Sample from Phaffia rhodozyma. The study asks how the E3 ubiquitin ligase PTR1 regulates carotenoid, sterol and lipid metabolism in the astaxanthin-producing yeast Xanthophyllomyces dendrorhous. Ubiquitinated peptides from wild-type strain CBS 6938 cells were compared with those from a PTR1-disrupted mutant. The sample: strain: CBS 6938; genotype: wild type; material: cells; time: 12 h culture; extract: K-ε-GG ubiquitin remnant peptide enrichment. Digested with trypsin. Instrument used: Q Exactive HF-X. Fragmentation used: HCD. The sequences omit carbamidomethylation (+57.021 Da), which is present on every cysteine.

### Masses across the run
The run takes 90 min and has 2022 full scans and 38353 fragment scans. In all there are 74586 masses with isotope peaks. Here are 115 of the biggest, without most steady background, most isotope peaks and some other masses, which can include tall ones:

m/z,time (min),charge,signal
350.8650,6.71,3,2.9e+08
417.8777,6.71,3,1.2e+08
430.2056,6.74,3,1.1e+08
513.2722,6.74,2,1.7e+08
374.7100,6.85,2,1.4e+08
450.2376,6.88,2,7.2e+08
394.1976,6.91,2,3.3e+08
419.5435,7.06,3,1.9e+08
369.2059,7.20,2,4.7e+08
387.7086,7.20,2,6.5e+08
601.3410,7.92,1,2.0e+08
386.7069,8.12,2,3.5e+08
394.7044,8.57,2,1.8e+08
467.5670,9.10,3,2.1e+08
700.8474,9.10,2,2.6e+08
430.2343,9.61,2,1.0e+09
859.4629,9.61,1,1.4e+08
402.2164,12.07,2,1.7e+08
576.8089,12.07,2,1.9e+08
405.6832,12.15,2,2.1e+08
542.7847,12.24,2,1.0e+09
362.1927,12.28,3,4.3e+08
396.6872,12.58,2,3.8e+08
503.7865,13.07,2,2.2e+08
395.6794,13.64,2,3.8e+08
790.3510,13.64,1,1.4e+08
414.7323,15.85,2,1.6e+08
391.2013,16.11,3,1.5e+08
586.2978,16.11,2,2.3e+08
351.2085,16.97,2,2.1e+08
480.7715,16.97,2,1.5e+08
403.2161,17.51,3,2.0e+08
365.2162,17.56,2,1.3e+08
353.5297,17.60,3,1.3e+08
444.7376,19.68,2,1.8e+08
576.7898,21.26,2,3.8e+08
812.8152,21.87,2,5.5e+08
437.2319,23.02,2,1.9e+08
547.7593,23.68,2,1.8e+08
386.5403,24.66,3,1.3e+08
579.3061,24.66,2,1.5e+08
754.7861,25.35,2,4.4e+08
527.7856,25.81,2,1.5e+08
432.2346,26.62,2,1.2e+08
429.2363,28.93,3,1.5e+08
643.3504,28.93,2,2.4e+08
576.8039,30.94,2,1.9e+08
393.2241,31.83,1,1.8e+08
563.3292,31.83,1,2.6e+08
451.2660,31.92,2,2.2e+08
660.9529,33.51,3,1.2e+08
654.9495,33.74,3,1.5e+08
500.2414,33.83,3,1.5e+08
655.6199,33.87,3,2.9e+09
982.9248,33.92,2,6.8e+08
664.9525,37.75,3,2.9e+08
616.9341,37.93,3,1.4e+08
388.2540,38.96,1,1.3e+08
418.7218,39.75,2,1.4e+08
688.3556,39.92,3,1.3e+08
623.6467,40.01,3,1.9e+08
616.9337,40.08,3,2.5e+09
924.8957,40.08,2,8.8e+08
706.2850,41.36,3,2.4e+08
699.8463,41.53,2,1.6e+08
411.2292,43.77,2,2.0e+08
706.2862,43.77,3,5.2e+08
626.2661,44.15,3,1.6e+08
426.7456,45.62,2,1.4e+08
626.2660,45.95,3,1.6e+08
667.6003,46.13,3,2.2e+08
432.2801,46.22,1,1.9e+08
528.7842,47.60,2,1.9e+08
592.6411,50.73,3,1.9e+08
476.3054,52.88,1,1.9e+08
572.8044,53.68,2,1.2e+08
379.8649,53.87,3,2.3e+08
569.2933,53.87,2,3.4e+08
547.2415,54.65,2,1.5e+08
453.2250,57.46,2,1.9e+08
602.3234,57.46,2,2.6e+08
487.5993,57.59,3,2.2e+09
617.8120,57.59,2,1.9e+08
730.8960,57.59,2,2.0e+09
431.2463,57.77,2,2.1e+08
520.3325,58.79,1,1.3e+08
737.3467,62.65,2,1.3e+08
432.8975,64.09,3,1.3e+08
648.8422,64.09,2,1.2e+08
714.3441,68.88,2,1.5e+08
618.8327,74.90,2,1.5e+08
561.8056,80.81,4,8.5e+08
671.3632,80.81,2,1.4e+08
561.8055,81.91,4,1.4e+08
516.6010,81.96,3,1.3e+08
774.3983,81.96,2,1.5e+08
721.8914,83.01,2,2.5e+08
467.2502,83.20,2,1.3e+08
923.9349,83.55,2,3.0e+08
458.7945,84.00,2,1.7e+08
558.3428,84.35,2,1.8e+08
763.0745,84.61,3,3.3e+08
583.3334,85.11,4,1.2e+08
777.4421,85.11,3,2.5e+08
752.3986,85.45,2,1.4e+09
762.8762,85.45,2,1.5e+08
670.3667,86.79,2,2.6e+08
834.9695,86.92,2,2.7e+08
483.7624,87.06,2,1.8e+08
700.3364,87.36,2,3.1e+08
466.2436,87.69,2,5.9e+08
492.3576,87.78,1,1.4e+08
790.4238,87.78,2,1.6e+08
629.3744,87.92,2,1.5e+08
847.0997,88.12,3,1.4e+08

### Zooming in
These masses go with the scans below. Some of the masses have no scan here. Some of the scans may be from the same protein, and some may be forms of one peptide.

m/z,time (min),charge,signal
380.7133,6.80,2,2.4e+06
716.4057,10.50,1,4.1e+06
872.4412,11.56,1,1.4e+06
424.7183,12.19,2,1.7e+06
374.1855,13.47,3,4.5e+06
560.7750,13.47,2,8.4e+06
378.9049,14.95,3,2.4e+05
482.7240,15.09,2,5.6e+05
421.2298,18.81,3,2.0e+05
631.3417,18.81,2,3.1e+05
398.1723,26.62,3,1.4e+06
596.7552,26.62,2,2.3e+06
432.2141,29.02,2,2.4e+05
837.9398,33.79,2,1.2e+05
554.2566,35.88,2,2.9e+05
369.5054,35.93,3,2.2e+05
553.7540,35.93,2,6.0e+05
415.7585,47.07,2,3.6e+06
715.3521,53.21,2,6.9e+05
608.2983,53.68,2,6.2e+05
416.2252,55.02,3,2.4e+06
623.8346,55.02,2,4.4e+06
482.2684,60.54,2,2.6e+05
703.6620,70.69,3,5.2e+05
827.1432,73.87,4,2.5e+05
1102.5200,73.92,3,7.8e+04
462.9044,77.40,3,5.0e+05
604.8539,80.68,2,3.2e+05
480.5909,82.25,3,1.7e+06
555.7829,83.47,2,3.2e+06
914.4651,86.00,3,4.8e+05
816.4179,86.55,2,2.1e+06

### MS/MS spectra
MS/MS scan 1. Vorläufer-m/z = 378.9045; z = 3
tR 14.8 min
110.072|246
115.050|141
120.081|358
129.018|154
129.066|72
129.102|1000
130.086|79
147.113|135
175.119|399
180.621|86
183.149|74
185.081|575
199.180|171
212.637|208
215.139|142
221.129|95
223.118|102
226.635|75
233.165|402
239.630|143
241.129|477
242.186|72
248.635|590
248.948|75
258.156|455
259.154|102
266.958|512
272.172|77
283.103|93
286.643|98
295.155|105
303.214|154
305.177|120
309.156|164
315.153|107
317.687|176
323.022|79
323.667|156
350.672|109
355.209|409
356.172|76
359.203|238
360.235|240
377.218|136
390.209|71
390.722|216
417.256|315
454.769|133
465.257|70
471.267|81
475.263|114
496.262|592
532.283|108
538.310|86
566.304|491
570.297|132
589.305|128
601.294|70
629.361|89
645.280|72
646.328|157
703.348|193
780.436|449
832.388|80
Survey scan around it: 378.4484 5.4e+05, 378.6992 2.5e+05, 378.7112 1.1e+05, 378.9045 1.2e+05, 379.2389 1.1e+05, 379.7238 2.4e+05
Potential peptides:
* IIKPLSAHQK (90%)
Peak labels:
mz,ion
129.102,y1-H2O
780.436,y7
110.072,immonium H
390.722,y7++
199.180,a2
147.113,y1
454.769,y8++
570.297,y5
130.086,y1-NH3
465.257,y4-H2O

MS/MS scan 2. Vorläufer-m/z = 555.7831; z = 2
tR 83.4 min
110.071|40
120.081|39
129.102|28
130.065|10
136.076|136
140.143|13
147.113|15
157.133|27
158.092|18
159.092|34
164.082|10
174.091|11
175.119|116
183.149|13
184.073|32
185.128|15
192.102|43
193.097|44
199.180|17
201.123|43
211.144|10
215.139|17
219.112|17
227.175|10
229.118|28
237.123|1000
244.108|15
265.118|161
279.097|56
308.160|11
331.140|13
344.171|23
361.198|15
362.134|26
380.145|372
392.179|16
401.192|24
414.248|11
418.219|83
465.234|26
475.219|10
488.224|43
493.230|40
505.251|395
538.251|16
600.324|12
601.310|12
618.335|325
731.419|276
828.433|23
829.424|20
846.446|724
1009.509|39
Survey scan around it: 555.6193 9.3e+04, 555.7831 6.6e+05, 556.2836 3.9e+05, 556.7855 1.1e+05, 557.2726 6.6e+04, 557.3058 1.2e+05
Potential peptides:
* TYDLISGWR (99%)
Peak labels:
mz,ion
237.123,a2
846.446,y7
505.251,y4
380.145,b3
618.335,y5
731.419,y6
265.118,b2
136.076,immonium Y
175.119,y1
418.219,y3
279.097,int. YD
201.123,int. IS
488.224,y4-NH3
493.230,b4
1009.509,y8
159.092,immonium W
229.118,int. DL
465.234,a4
362.134,b3-H2O
401.192,y3-NH3
828.433,y7-H2O
344.171,y2-NH3
829.424,y7-NH3
158.092,y1-NH3
199.180,int. LI-CO
392.179,int. YDL
361.198,y2
244.108,int. GW
331.140,int. SGW
600.324,y5-H2O
601.310,y5-NH3
227.175,int. LI
475.219,b4-H2O

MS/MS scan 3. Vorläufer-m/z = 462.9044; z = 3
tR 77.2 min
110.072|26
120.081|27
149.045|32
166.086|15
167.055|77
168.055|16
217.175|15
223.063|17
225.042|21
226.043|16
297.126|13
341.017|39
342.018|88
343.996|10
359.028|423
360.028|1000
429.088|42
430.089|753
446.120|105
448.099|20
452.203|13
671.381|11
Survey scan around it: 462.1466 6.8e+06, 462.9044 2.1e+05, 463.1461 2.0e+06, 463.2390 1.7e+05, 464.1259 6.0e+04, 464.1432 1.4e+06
Potential peptides: unassigned

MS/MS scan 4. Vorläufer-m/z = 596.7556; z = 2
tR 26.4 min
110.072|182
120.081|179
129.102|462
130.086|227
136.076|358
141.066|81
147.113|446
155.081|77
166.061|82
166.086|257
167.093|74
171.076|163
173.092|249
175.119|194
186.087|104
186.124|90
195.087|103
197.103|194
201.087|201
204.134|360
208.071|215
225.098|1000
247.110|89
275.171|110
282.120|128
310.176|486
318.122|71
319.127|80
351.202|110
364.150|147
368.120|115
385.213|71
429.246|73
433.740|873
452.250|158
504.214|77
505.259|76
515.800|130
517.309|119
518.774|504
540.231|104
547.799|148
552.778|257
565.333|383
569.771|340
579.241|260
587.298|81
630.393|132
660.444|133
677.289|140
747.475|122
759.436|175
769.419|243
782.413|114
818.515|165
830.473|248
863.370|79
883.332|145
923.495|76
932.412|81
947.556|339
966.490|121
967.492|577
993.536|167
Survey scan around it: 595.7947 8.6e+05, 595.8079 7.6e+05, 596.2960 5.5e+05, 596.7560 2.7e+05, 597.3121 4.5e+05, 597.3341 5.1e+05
Potential peptides:
* GGAGSWHDDYK (99%)
Peak labels:
mz,ion
225.098,b4-H2O
310.176,y2
129.102,y1-H2O
147.113,y1
136.076,immonium Y
130.086,y1-NH3
110.072,immonium H
883.332,b9
677.289,y5
368.120,int. HDD
186.087,b3
540.231,y4
863.370,y6
504.214,y8++

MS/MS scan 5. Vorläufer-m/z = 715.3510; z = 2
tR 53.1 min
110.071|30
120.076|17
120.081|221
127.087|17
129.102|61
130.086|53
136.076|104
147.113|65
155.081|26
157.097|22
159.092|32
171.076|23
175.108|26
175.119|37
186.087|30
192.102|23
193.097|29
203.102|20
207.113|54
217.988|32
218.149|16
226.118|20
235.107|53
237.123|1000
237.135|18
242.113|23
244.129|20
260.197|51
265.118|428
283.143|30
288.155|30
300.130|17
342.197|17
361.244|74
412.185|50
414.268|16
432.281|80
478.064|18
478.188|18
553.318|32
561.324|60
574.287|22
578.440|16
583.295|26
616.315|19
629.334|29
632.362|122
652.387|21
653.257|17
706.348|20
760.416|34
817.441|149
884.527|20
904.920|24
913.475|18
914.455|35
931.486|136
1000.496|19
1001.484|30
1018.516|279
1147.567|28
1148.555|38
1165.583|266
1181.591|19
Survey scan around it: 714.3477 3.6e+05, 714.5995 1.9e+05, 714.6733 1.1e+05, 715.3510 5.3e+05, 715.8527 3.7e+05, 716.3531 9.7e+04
Potential peptides:
* TYFSNGQAEATLK (99%)
Peak labels:
mz,ion
237.123,a2
265.118,b2
1018.516,y10
1165.583,y11
120.081,immonium F
817.441,y8
931.486,y9
632.362,y6
136.076,immonium Y
432.281,y4
361.244,y3
147.113,y1
129.102,y1-H2O
561.324,y5
207.113,int. FS-CO
130.086,y1-NH3
235.107,int. FS
260.197,y2
412.185,b3
1148.555,y11-NH3
914.455,y9-NH3
760.416,y7
1001.484,y10-NH3
186.087,int. GQ
1147.567,y11-H2O
583.295,y11++
574.287,y11-H2O++
706.348,p-H2O++
1000.496,y10-H2O
913.475,y9-H2O
300.130,int. NGQ
653.257,b6-NH3
414.268,y4-H2O

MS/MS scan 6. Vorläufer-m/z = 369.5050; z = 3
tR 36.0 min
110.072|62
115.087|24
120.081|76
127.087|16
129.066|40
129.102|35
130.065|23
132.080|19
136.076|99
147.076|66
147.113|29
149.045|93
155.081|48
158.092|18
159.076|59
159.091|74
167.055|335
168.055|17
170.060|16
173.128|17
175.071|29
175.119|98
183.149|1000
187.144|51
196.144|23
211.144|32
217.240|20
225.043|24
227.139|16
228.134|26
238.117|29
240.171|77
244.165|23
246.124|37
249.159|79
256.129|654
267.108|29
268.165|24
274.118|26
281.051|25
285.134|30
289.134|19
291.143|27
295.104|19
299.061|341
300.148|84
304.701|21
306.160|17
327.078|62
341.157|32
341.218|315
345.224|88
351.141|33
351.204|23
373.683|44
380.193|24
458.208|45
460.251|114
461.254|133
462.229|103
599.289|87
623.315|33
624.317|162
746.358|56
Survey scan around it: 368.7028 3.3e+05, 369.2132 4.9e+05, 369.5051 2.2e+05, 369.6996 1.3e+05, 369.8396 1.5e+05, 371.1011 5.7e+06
Potential peptides:
* SSWFHSAER (99%)
Peak labels:
mz,ion
462.229,y4
175.119,y1
599.289,y5
300.148,y5++
120.081,immonium F
159.091,immonium W
147.076,a2
110.072,immonium H
746.358,y6
458.208,y7-NH3++
373.683,y6++
175.071,b2
291.143,y5-H2O++
158.092,y1-NH3

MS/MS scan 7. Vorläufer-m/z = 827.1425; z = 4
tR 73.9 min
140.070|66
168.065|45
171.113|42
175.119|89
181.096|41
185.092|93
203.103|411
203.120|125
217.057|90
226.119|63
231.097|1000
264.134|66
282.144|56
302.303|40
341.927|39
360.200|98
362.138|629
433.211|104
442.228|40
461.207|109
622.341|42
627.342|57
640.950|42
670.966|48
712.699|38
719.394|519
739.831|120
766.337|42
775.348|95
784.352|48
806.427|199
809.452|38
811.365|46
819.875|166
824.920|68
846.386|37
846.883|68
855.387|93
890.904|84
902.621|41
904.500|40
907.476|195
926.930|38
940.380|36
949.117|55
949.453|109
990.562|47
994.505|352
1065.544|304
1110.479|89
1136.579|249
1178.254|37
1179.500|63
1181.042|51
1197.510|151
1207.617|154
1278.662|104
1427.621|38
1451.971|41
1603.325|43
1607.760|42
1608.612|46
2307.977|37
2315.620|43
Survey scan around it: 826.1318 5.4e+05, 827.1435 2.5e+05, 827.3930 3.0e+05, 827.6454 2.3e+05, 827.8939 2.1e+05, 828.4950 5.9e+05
Potential peptides:
* TEMVPQGEHEDFGLSPTTAAAAASTSPGGPHVR (90%)
Peak labels:
mz,ion
231.097,b2
362.138,b3
719.394,y7
203.103,a2
994.505,y10
1065.544,y11
1136.579,y12
806.427,y8
907.476,y9
1207.617,y13
949.453,y29+++ iso1
461.207,b4
433.211,a4
1278.662,y14
360.200,y7++
185.092,int. SP
175.119,y1
824.920,y18++
226.119,int. PQ
949.117,y29+++
622.341,y6
171.113,int. GL
442.228,int. PTTAA

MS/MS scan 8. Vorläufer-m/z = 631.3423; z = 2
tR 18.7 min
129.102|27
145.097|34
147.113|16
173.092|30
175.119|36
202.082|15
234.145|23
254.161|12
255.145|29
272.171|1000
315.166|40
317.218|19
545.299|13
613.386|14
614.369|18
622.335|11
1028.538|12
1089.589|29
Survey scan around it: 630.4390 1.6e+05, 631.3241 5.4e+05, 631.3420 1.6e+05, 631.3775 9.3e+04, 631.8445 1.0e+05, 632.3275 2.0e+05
Potential peptides:
* TASSSDRPILSK (90%)
Peak labels:
mz,ion
145.097,a2
173.092,b2
1089.589,y10
129.102,y1-H2O
234.145,y2
147.113,y1
545.299,y10++
1028.538,b10
622.335,p-H2O++

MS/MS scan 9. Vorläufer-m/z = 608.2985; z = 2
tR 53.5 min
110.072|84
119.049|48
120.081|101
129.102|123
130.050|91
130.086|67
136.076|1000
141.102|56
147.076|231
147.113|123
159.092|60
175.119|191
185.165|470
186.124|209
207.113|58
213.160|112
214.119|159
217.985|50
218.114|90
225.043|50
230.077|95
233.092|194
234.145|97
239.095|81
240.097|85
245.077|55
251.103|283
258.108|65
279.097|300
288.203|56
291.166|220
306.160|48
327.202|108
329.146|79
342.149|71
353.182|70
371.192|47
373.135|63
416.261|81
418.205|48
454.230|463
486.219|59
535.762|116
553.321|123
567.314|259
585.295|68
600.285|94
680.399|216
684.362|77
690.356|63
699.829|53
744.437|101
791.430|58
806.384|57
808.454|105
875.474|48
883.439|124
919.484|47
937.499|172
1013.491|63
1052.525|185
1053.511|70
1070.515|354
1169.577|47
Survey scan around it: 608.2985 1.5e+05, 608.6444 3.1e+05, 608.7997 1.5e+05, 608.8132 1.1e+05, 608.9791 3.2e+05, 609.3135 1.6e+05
Potential peptides:
* YDEQLIYGSK (99%)
Peak labels:
mz,ion
136.076,immonium Y
454.230,y4
279.097,b2
251.103,a2
567.314,y5
291.166,y3
680.399,y6
1052.525,y9
937.499,y8
147.113,y1
129.102,y1-H2O
808.454,y7
234.145,y2
240.097,int. EQ-H2O
353.182,int. EQL-H2O
130.086,y1-NH3
258.108,int. EQ
373.135,int. DEQ
486.219,int. DEQL
791.430,y7-NH3
245.077,int. DE
371.192,int. EQL
919.484,y8-H2O

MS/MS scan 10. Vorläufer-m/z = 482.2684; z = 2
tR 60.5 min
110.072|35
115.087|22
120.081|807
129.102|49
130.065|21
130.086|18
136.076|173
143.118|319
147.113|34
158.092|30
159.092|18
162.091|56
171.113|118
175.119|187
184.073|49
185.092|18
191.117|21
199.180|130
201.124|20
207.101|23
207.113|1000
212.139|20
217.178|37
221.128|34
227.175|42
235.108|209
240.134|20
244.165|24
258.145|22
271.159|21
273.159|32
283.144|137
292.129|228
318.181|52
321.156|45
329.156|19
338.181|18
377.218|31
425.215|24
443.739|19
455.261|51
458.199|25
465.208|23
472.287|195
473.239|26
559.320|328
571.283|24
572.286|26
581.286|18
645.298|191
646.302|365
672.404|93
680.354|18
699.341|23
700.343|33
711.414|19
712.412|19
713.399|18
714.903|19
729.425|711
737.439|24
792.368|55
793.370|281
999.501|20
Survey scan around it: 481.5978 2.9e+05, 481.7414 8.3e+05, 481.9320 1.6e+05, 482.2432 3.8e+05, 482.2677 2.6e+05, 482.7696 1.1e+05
Potential peptides:
* SFGLSPSIR (98%)
Peak labels:
mz,ion
207.113,a2
120.081,immonium F
729.425,y7
559.320,y5
143.118,int. GL-CO
292.129,b3
235.108,b2
472.287,y4
175.119,y1
171.113,int. GL
672.404,y6
318.181,int. FGL
455.261,y4-NH3
158.092,y1-NH3
571.283,b6-H2O
258.145,int. GLS
271.159,y5-H2O++
201.124,int. LS
240.134,int. GLS-H2O
711.414,y7-H2O
185.092,int. SP

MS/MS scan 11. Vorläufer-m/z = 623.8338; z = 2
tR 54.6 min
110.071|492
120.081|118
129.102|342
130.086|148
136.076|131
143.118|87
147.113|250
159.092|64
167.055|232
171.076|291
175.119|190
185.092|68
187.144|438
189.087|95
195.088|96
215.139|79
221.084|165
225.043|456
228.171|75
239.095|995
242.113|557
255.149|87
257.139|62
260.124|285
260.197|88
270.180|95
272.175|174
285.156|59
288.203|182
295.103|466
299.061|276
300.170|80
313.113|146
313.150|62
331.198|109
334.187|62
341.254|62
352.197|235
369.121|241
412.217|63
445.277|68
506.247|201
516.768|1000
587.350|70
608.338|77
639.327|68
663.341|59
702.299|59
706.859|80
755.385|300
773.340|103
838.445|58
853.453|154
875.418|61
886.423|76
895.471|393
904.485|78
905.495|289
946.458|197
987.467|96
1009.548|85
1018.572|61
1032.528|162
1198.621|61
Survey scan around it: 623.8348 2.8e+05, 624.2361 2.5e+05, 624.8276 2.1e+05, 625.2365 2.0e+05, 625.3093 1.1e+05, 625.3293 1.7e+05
Potential peptides:
* TIHGMVYNALK (99%)
Peak labels:
mz,ion
516.768,y9++
110.071,immonium H
187.144,a2
895.471,y8
129.102,y1-H2O
147.113,y1
352.197,b3
1032.528,y9
130.086,y1-NH3
136.076,immonium Y
987.467,b9
260.197,y2
215.139,b2
608.338,y5
639.327,b6
445.277,y4
334.187,b3-H2O
838.445,y7

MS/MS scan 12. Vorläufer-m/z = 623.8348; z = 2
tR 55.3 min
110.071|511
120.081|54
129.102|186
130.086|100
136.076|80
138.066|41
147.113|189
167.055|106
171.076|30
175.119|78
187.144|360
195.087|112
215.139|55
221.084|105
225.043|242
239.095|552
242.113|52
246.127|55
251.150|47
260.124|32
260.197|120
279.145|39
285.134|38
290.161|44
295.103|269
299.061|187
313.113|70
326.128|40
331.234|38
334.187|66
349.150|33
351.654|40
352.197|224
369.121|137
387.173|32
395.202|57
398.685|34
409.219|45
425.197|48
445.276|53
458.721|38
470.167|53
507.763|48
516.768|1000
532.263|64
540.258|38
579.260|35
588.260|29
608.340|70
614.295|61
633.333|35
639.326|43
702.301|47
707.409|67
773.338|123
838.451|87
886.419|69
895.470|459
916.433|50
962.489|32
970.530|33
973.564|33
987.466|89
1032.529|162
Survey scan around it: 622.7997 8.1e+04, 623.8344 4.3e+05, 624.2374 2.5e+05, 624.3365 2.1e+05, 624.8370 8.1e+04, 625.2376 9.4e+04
Same precursor as scan 11. The peaks in common include scan 11's y1, y2, y4, y5, y7, y8, y9 and y9++.
Potential peptides:
* TIHGMVYNALK (99%)
Peak labels:
mz,ion
516.768,y9++
110.071,immonium H
895.470,y8
187.144,a2
352.197,b3
147.113,y1
129.102,y1-H2O
1032.529,y9
260.197,y2
195.087,int. HG
130.086,y1-NH3
987.466,b9
838.451,y7
136.076,immonium Y
608.340,y5
707.409,y6
334.187,b3-H2O
215.139,b2
445.276,y4
916.433,b8
425.197,int. HGMV
251.150,int. IH
409.219,b4
639.326,b6
326.128,int. HGM
540.258,b5
458.721,b8++
331.234,y3
349.150,int. YNA

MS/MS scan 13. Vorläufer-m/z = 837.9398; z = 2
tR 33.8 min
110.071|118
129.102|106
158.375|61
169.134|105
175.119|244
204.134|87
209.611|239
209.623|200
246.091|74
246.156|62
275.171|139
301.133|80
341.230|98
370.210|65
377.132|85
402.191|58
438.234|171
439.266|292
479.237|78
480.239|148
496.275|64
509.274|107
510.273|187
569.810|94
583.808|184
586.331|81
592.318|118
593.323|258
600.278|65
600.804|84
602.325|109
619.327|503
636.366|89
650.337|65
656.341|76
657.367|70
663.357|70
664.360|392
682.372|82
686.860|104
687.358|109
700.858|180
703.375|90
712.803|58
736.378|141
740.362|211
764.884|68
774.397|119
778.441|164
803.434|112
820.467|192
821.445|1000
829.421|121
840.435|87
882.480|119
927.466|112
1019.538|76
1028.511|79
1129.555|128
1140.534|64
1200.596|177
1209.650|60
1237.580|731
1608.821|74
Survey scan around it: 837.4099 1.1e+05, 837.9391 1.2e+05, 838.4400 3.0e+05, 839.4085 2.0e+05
Potential peptides:
* ALRPTASGQHFAYAGK (99%)
Peak labels:
mz,ion
619.327,b12++
510.273,b10++
583.808,b11++
700.858,b13++
438.234,y4
736.378,b14++
275.171,y3
829.421,p-NH3++
882.480,b9
110.071,immonium H
509.274,y5
129.102,y1-H2O
341.230,b3
204.134,y2
656.341,y6
1019.538,b10
764.884,b15++

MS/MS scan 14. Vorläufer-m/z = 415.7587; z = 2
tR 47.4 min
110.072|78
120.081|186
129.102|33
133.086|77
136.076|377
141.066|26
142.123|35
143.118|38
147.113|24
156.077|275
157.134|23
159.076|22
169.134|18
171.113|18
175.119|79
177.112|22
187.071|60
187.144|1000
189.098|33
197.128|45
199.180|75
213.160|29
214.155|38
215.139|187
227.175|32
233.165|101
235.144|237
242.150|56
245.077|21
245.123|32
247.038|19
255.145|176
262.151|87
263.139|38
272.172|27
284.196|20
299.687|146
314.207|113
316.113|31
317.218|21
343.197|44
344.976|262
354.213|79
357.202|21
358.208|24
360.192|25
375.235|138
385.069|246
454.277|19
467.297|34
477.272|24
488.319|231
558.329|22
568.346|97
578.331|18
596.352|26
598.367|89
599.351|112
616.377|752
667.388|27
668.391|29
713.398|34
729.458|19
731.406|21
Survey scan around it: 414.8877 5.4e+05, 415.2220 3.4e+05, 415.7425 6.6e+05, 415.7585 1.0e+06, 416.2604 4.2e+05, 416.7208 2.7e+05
Potential peptides:
* TLQILSR (60%)
* TIQILSR (40%)
Peak labels (first sequence):
mz,ion
187.144,a2
616.377,y5
488.319,y4
215.139,b2
299.687,y5-H2O++
375.235,y3
314.207,int. ILS
599.351,y5-NH3
598.367,y5-H2O
262.151,y2
175.119,y1
199.180,int. IL-CO
242.150,int. LQ
197.128,b2-H2O
343.197,b3
214.155,int. LQ-CO
227.175,int. IL
245.123,y2-NH3
358.208,y3-NH3
729.458,y6

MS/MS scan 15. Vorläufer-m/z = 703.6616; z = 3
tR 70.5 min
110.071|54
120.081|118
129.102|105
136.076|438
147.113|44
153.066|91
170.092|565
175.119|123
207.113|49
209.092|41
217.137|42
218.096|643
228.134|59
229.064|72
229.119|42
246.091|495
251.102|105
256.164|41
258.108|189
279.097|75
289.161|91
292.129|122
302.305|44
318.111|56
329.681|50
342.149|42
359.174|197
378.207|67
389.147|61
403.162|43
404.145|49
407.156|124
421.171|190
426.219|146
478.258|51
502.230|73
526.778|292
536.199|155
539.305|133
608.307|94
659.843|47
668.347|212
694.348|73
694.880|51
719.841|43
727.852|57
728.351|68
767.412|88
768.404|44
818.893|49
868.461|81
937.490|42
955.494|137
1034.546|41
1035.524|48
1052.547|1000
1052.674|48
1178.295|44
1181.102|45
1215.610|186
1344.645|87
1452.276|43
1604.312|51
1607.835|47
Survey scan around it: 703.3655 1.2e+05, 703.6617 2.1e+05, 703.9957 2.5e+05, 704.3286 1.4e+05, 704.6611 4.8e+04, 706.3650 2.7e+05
Potential peptides:
* NMIDYQEYPSTVELHNR (99%)
Peak labels:
mz,ion
1052.547,y9
218.096,a2
246.091,b2
136.076,immonium Y
526.778,y9++
668.347,y5
359.174,b3
421.171,int. YQE
258.108,int. QE
1215.610,y10
536.199,int. DYQE
426.219,y3
955.494,y8
539.305,y4
407.156,int. DYQ
175.119,y1
292.129,int. YQ
251.102,int. DY-CO
608.307,y10++
289.161,y2
767.412,y6
1344.645,y11
868.461,y7
279.097,int. DY
229.064,b2-NH3
728.351,y12-NH3++
727.852,y12-H2O++
110.071,immonium H
1035.524,y9-NH3
403.162,int. YQE-H2O
342.149,b3-NH3
937.490,y8-H2O
229.119,int. ID
1034.546,y9-H2O

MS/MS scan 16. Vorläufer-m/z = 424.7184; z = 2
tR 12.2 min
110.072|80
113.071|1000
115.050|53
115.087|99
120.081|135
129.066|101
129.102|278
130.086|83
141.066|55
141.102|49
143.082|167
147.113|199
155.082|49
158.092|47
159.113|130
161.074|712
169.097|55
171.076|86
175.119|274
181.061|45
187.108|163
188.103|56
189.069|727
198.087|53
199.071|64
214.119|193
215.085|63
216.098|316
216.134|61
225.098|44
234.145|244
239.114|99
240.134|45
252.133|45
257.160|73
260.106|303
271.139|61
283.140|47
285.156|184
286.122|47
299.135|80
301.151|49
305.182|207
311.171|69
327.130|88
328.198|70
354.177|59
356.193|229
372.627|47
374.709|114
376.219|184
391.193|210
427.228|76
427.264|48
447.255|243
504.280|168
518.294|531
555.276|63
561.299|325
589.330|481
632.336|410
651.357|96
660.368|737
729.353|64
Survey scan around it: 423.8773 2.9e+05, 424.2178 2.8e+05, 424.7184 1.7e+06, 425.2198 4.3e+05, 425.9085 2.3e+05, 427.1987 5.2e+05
Potential peptides:
* GMAAAAAASK (99%)
Peak labels:
mz,ion
660.368,y8
189.069,b2
161.074,a2
518.294,y6
589.330,y7
260.106,b3
129.102,y1-H2O
234.145,y2
447.255,y5
305.182,y3
147.113,y1
214.119,int. AAA
285.156,int. AAAA
376.219,y4
143.082,int. AA
115.087,int. AA-CO
130.086,y1-NH3
216.134,y2-H2O
301.151,int. AAAS

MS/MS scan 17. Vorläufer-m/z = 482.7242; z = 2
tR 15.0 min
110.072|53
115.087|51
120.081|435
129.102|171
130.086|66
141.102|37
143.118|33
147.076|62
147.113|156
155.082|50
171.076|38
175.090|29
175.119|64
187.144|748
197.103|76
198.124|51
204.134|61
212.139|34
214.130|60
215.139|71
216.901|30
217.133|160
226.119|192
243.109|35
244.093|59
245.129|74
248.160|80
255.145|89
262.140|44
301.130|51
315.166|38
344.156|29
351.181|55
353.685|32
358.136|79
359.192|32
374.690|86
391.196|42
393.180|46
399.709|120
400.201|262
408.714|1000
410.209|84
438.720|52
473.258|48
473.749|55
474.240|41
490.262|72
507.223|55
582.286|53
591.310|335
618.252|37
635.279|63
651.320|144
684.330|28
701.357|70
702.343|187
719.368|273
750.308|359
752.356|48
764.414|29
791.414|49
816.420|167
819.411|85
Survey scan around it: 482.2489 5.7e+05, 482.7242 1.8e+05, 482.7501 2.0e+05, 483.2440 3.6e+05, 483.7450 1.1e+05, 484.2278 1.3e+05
Potential peptides:
* TIDQNMDK (99%)
Peak labels:
mz,ion
187.144,a2
750.308,y6
129.102,y1-H2O
147.113,y1
358.136,int. DQN
215.139,b2
130.086,y1-NH3
635.279,y5
507.223,y4
393.180,y3
262.140,y2
618.252,y5-NH3

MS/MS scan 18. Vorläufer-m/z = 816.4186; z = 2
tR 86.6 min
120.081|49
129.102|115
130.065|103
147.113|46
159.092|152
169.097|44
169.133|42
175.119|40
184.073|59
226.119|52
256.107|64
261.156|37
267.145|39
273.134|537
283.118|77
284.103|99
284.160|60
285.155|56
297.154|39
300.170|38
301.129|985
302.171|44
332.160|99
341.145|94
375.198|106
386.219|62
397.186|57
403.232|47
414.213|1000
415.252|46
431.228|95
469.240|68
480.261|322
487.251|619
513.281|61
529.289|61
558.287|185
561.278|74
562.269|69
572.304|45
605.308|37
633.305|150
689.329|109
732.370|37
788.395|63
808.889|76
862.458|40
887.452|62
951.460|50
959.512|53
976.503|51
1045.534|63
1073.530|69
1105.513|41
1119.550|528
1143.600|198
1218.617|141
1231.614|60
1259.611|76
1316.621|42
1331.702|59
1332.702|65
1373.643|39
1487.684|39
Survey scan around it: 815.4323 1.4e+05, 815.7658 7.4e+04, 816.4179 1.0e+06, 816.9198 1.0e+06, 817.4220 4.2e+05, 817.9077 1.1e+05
Potential peptides:
* NWIVPAYVMAPGADK (99%)
Peak labels:
mz,ion
414.213,b3
301.129,b2
487.251,y5
273.134,a2
1119.550,y11
558.287,y6
159.092,immonium W
633.305,int. PAYVMA
1218.617,y12
129.102,y1-H2O
689.329,y7
284.103,b2-NH3
332.160,int. PAY
431.228,int. VPAY
341.145,int. PGAD
283.118,b2-H2O
562.269,int. PAYVM
469.240,y5-H2O
1332.702,y13 iso1
788.395,y8
386.219,a3
513.281,b4
1331.702,y13
397.186,b3-NH3
226.119,int. APG
951.460,y9
147.113,y1
169.097,int. PA
297.154,int. APGA
300.170,int. WI

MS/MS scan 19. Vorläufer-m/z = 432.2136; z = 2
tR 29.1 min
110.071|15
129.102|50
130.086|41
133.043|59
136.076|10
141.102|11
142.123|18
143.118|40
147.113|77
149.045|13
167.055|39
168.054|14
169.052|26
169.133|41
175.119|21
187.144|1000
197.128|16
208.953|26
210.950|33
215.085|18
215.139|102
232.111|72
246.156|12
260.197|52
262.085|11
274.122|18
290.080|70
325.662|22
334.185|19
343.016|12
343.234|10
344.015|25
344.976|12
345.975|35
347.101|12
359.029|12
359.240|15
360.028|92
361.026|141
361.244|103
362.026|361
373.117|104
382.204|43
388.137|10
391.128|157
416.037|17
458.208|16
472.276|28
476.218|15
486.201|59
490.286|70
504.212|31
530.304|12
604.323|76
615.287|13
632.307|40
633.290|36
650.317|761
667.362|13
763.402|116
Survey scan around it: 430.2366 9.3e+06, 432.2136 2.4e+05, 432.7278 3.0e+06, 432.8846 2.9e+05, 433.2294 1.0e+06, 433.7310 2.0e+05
Potential peptides:
* CVNMIAR (90%)
Peak labels:
mz,ion
604.323,y5
232.111,a2
490.286,y4
133.043,a1
175.119,y1
359.240,y3
246.156,y2
Likely also present: TLCETLK (2+, m/z 432.73): y1 147.113, b2 215.139, y2 260.197, y3 361.244, b4 504.212, y5 650.317, y6 763.402

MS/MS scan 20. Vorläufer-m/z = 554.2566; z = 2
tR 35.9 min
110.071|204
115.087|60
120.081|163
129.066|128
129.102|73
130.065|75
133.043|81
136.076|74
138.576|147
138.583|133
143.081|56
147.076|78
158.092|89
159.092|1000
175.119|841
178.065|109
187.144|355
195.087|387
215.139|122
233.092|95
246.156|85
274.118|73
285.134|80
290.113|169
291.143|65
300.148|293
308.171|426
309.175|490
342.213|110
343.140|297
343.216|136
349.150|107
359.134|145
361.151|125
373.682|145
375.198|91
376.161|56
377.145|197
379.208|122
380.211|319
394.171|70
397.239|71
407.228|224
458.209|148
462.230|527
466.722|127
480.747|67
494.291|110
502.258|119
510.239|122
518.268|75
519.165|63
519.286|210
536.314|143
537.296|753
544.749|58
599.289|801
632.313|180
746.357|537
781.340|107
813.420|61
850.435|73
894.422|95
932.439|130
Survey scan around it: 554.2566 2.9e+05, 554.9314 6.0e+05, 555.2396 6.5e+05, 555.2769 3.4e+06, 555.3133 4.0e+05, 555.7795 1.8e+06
Potential peptides:
* SSWFHSAER at M+1 (99%)
Peak labels:
mz,ion
159.092,immonium W
175.119,y1
599.289,y5
746.357,y6
462.230,y4
343.140,b3-H2O
300.148,y5++
110.071,immonium H
120.081,immonium F
458.209,y7-NH3++
373.682,y6++
932.439,y7
466.722,y7++
361.151,b3
510.239,y8++
375.198,y3
158.092,y1-NH3
285.134,int. FH
147.076,a2
274.118,int. SW
291.143,y5-H2O++
544.749,p-H2O++

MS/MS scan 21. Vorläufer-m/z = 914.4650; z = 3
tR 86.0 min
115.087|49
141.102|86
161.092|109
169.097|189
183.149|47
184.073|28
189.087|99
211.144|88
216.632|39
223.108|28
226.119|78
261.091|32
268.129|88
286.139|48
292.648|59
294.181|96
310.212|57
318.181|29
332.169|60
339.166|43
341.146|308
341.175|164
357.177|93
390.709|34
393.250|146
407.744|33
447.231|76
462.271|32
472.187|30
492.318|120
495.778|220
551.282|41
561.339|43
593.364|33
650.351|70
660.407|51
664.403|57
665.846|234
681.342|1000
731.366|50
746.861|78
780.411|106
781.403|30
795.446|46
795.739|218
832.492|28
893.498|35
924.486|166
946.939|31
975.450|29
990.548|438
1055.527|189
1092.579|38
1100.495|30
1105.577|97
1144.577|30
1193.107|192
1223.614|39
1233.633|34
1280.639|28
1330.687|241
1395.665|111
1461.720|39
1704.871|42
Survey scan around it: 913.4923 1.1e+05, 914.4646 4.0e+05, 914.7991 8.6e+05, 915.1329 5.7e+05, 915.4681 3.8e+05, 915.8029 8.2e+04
Potential peptides:
* TSPAPPVVVTAMEMPQDPLVPHGSGAR (99%)
Peak labels:
mz,ion
681.342,y7
990.548,y10
341.146,int. PQD
1330.687,y13
665.846,y13++
495.778,y10++
1193.107,y23++
169.097,int. PA
341.175,y7++
393.250,int. PPVV
492.318,int. PPVVV
161.092,a2
780.411,y8
189.087,b2
1105.577,y11
294.181,int. PPV
357.177,b4
211.144,int. PL
268.129,b3-H2O
141.102,int. PA-CO
226.119,int. PQ
447.231,y5
650.351,b7
332.169,y7-H2O++
292.648,y6++
310.212,int. PLV
731.366,y14++
286.139,b3
183.149,int. PL-CO
561.339,int. PAPPVV
339.166,b4-H2O
551.282,b6
1461.720,y14
893.498,y9
390.709,y8++
1233.633,y12
593.364,int. PPVVVT
462.271,int. PAPPV
261.091,int. ME
1144.577,y22++
472.187,int. MPQD

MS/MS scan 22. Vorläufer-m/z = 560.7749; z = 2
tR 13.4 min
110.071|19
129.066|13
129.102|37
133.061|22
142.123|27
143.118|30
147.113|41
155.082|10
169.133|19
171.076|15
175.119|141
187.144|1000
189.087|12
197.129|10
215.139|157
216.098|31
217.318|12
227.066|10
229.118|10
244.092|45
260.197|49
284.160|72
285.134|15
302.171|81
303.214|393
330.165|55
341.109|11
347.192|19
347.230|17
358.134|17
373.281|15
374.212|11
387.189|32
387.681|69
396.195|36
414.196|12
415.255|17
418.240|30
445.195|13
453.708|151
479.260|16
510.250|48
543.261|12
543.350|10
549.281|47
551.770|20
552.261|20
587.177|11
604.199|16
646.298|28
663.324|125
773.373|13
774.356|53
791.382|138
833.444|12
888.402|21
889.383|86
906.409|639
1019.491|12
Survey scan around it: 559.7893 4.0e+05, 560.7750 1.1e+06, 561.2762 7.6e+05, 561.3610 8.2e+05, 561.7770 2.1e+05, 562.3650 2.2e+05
Against scan 17, the neutral mass is about 156.10 Da heavier. Shared peaks include that scan's b2. Moved by the same mass: that scan's y1 to 303.214 (y2 here), y2 to 418.240 (y3 here), y3 to 549.281 (y4 here), y4 to 663.324 (y5 here), y5 to 791.382 (y6 here).
Potential peptides:
* TIDQNMDKR (99%)
Peak labels:
mz,ion
187.144,a2
906.409,y7
303.214,y2
215.139,b2
453.708,y7++
175.119,y1
791.382,y6
663.324,y5
889.383,y7-NH3
302.171,a3
387.681,y6-NH3++
330.165,b3
774.356,y6-NH3
510.250,y8++
549.281,y4
244.092,int. DQ
396.195,y6++
387.189,y6-H2O++
216.098,int. DQ-CO
418.240,y3
646.298,y5-NH3
888.402,y7-H2O
551.770,p-H2O++
552.261,p-NH3++
358.134,int. DQN
773.373,y6-H2O
445.195,y7-NH3++
1019.491,y8
229.118,int. ID
197.129,b2-H2O

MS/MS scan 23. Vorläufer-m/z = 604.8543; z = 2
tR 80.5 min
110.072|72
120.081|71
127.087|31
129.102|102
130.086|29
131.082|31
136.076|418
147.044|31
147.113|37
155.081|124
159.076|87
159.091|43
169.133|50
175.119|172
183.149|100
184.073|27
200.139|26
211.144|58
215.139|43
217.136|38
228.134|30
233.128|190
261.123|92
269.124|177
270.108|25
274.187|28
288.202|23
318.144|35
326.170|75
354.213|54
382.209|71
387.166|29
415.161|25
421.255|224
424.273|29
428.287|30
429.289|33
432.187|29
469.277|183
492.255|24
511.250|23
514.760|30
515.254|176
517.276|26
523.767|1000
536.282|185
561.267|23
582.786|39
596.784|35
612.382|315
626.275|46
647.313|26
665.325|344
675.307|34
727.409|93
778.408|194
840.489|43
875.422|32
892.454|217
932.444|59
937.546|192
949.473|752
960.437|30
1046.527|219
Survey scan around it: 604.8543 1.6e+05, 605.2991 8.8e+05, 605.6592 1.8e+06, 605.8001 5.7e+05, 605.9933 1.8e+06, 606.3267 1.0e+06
Potential peptides:
* SALPLDPQVLR (95%)
Peak labels:
mz,ion
612.382,y5
937.546,y8
469.277,y8++
175.119,y1
727.409,y6
159.076,b2
840.489,y7
131.082,a2
288.202,y2
Likely also present: YPGNLEDFVR (2+, m/z 605.30): b2 261.123, y2 274.187, b3 318.144, y3 421.255, b4 432.187, y4 536.282, y5 665.325, y6 778.408, y7 892.454, y8 949.473, y9 1046.527

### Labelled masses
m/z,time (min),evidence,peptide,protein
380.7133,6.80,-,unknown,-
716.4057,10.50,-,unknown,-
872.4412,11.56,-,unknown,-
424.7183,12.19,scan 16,GMAAAAAASK,Mitogen-activated protein kinase (A0A0F7SIF7)
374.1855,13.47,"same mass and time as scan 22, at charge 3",TIDQNMDKR,Glutamate decarboxylase (A0A0F7SPA8)
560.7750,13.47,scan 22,TIDQNMDKR,Glutamate decarboxylase (A0A0F7SPA8)
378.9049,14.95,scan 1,IIKPLSAHQK,Ribosome biogenesis protein NSA1 (A0A0F7SIT3)
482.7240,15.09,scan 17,TIDQNMDK,Glutamate decarboxylase (A0A0F7SPA8)
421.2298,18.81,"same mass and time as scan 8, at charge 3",TASSSDRPILSK,Mitogen-activated protein kinase (A0A0F7SIF7)
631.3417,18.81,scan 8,TASSSDRPILSK,Mitogen-activated protein kinase (A0A0F7SIF7)
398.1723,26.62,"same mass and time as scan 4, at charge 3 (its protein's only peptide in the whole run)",GGAGSWHDDYK,Rna-binding protein cwf29 (A0A0F7SHI5) (rests on one peptide)
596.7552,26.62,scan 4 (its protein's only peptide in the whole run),GGAGSWHDDYK,Rna-binding protein cwf29 (A0A0F7SHI5) (rests on one peptide)
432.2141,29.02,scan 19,CVNMIAR,Glutamate decarboxylase (A0A0F7SPA8)
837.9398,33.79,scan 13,ALRPTASGQHFAYAGK,Ribosome biogenesis protein NSA1 (A0A0F7SIT3)
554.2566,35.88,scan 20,SSWFHSAER at M+1,Serine/threonine-protein phosphatase 2A 56 kDa regulatory subunit (A0A0F7SJ33)
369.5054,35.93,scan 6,SSWFHSAER,Serine/threonine-protein phosphatase 2A 56 kDa regulatory subunit (A0A0F7SJ33)
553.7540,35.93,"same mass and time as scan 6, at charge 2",SSWFHSAER,Serine/threonine-protein phosphatase 2A 56 kDa regulatory subunit (A0A0F7SJ33)
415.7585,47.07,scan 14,TLQILSR (I or L uncertain),Mitogen-activated protein kinase (A0A0F7SIF7)
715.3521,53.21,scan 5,TYFSNGQAEATLK,Mitogen-activated protein kinase (A0A0F7SIF7)
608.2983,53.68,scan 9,YDEQLIYGSK,Glutamate decarboxylase (A0A0F7SPA8)
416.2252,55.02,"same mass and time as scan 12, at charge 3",TIHGMVYNALK,Serine/threonine-protein phosphatase 2A 56 kDa regulatory subunit (A0A0F7SJ33)
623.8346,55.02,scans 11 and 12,TIHGMVYNALK,Serine/threonine-protein phosphatase 2A 56 kDa regulatory subunit (A0A0F7SJ33)
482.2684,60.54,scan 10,SFGLSPSIR,Mitogen-activated protein kinase (A0A0F7SIF7)
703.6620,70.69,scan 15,NMIDYQEYPSTVELHNR,Glutamate decarboxylase (A0A0F7SPA8)
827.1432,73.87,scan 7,TEMVPQGEHEDFGLSPTTAAAAASTSPGGPHVR,Serine/threonine-protein phosphatase 2A 56 kDa regulatory subunit (A0A0F7SJ33)
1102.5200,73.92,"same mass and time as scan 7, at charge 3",TEMVPQGEHEDFGLSPTTAAAAASTSPGGPHVR,Serine/threonine-protein phosphatase 2A 56 kDa regulatory subunit (A0A0F7SJ33)
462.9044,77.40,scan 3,unknown,-
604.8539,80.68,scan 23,SALPLDPQVLR,Serine/threonine-protein phosphatase 2A 56 kDa regulatory subunit (A0A0F7SJ33)
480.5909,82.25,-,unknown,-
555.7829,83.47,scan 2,TYDLISGWR,Mitogen-activated protein kinase (A0A0F7SIF7)
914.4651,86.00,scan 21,TSPAPPVVVTAMEMPQDPLVPHGSGAR,Serine/threonine-protein phosphatase 2A 56 kDa regulatory subunit (A0A0F7SJ33)
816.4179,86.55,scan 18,NWIVPAYVMAPGADK,Glutamate decarboxylase (A0A0F7SPA8)

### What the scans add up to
- Scans 1 and 13: 2 peptides of Ribosome biogenesis protein NSA1 (A0A0F7SIT3, Phaffia rhodozyma). These scans cover residues 204-219 and 472-481 of its 557 residues.
- Scans 2, 5, 8, 10, 14 and 16: 6 peptides of Mitogen-activated protein kinase (A0A0F7SIF7, Phaffia rhodozyma). These scans cover residues 186-197, 300-308, 359-367, 649-655, 814-826 and 1064-1073 of its 1773 residues.
- Scans 6, 7, 11, 12, 20, 21 and 23: 5 peptides of Serine/threonine-protein phosphatase 2A 56 kDa regulatory subunit (A0A0F7SJ33, Phaffia rhodozyma). These scans cover residues 103-129, 173-181, 544-554, 666-698 and 701-711 of its 733 residues.
- Scans 9, 15, 17, 18, 19 and 22: 6 peptides of Glutamate decarboxylase (A0A0F7SPA8, Phaffia rhodozyma). These scans cover residues 24-33, 95-118, 414-428 and 466-474 of its 509 residues.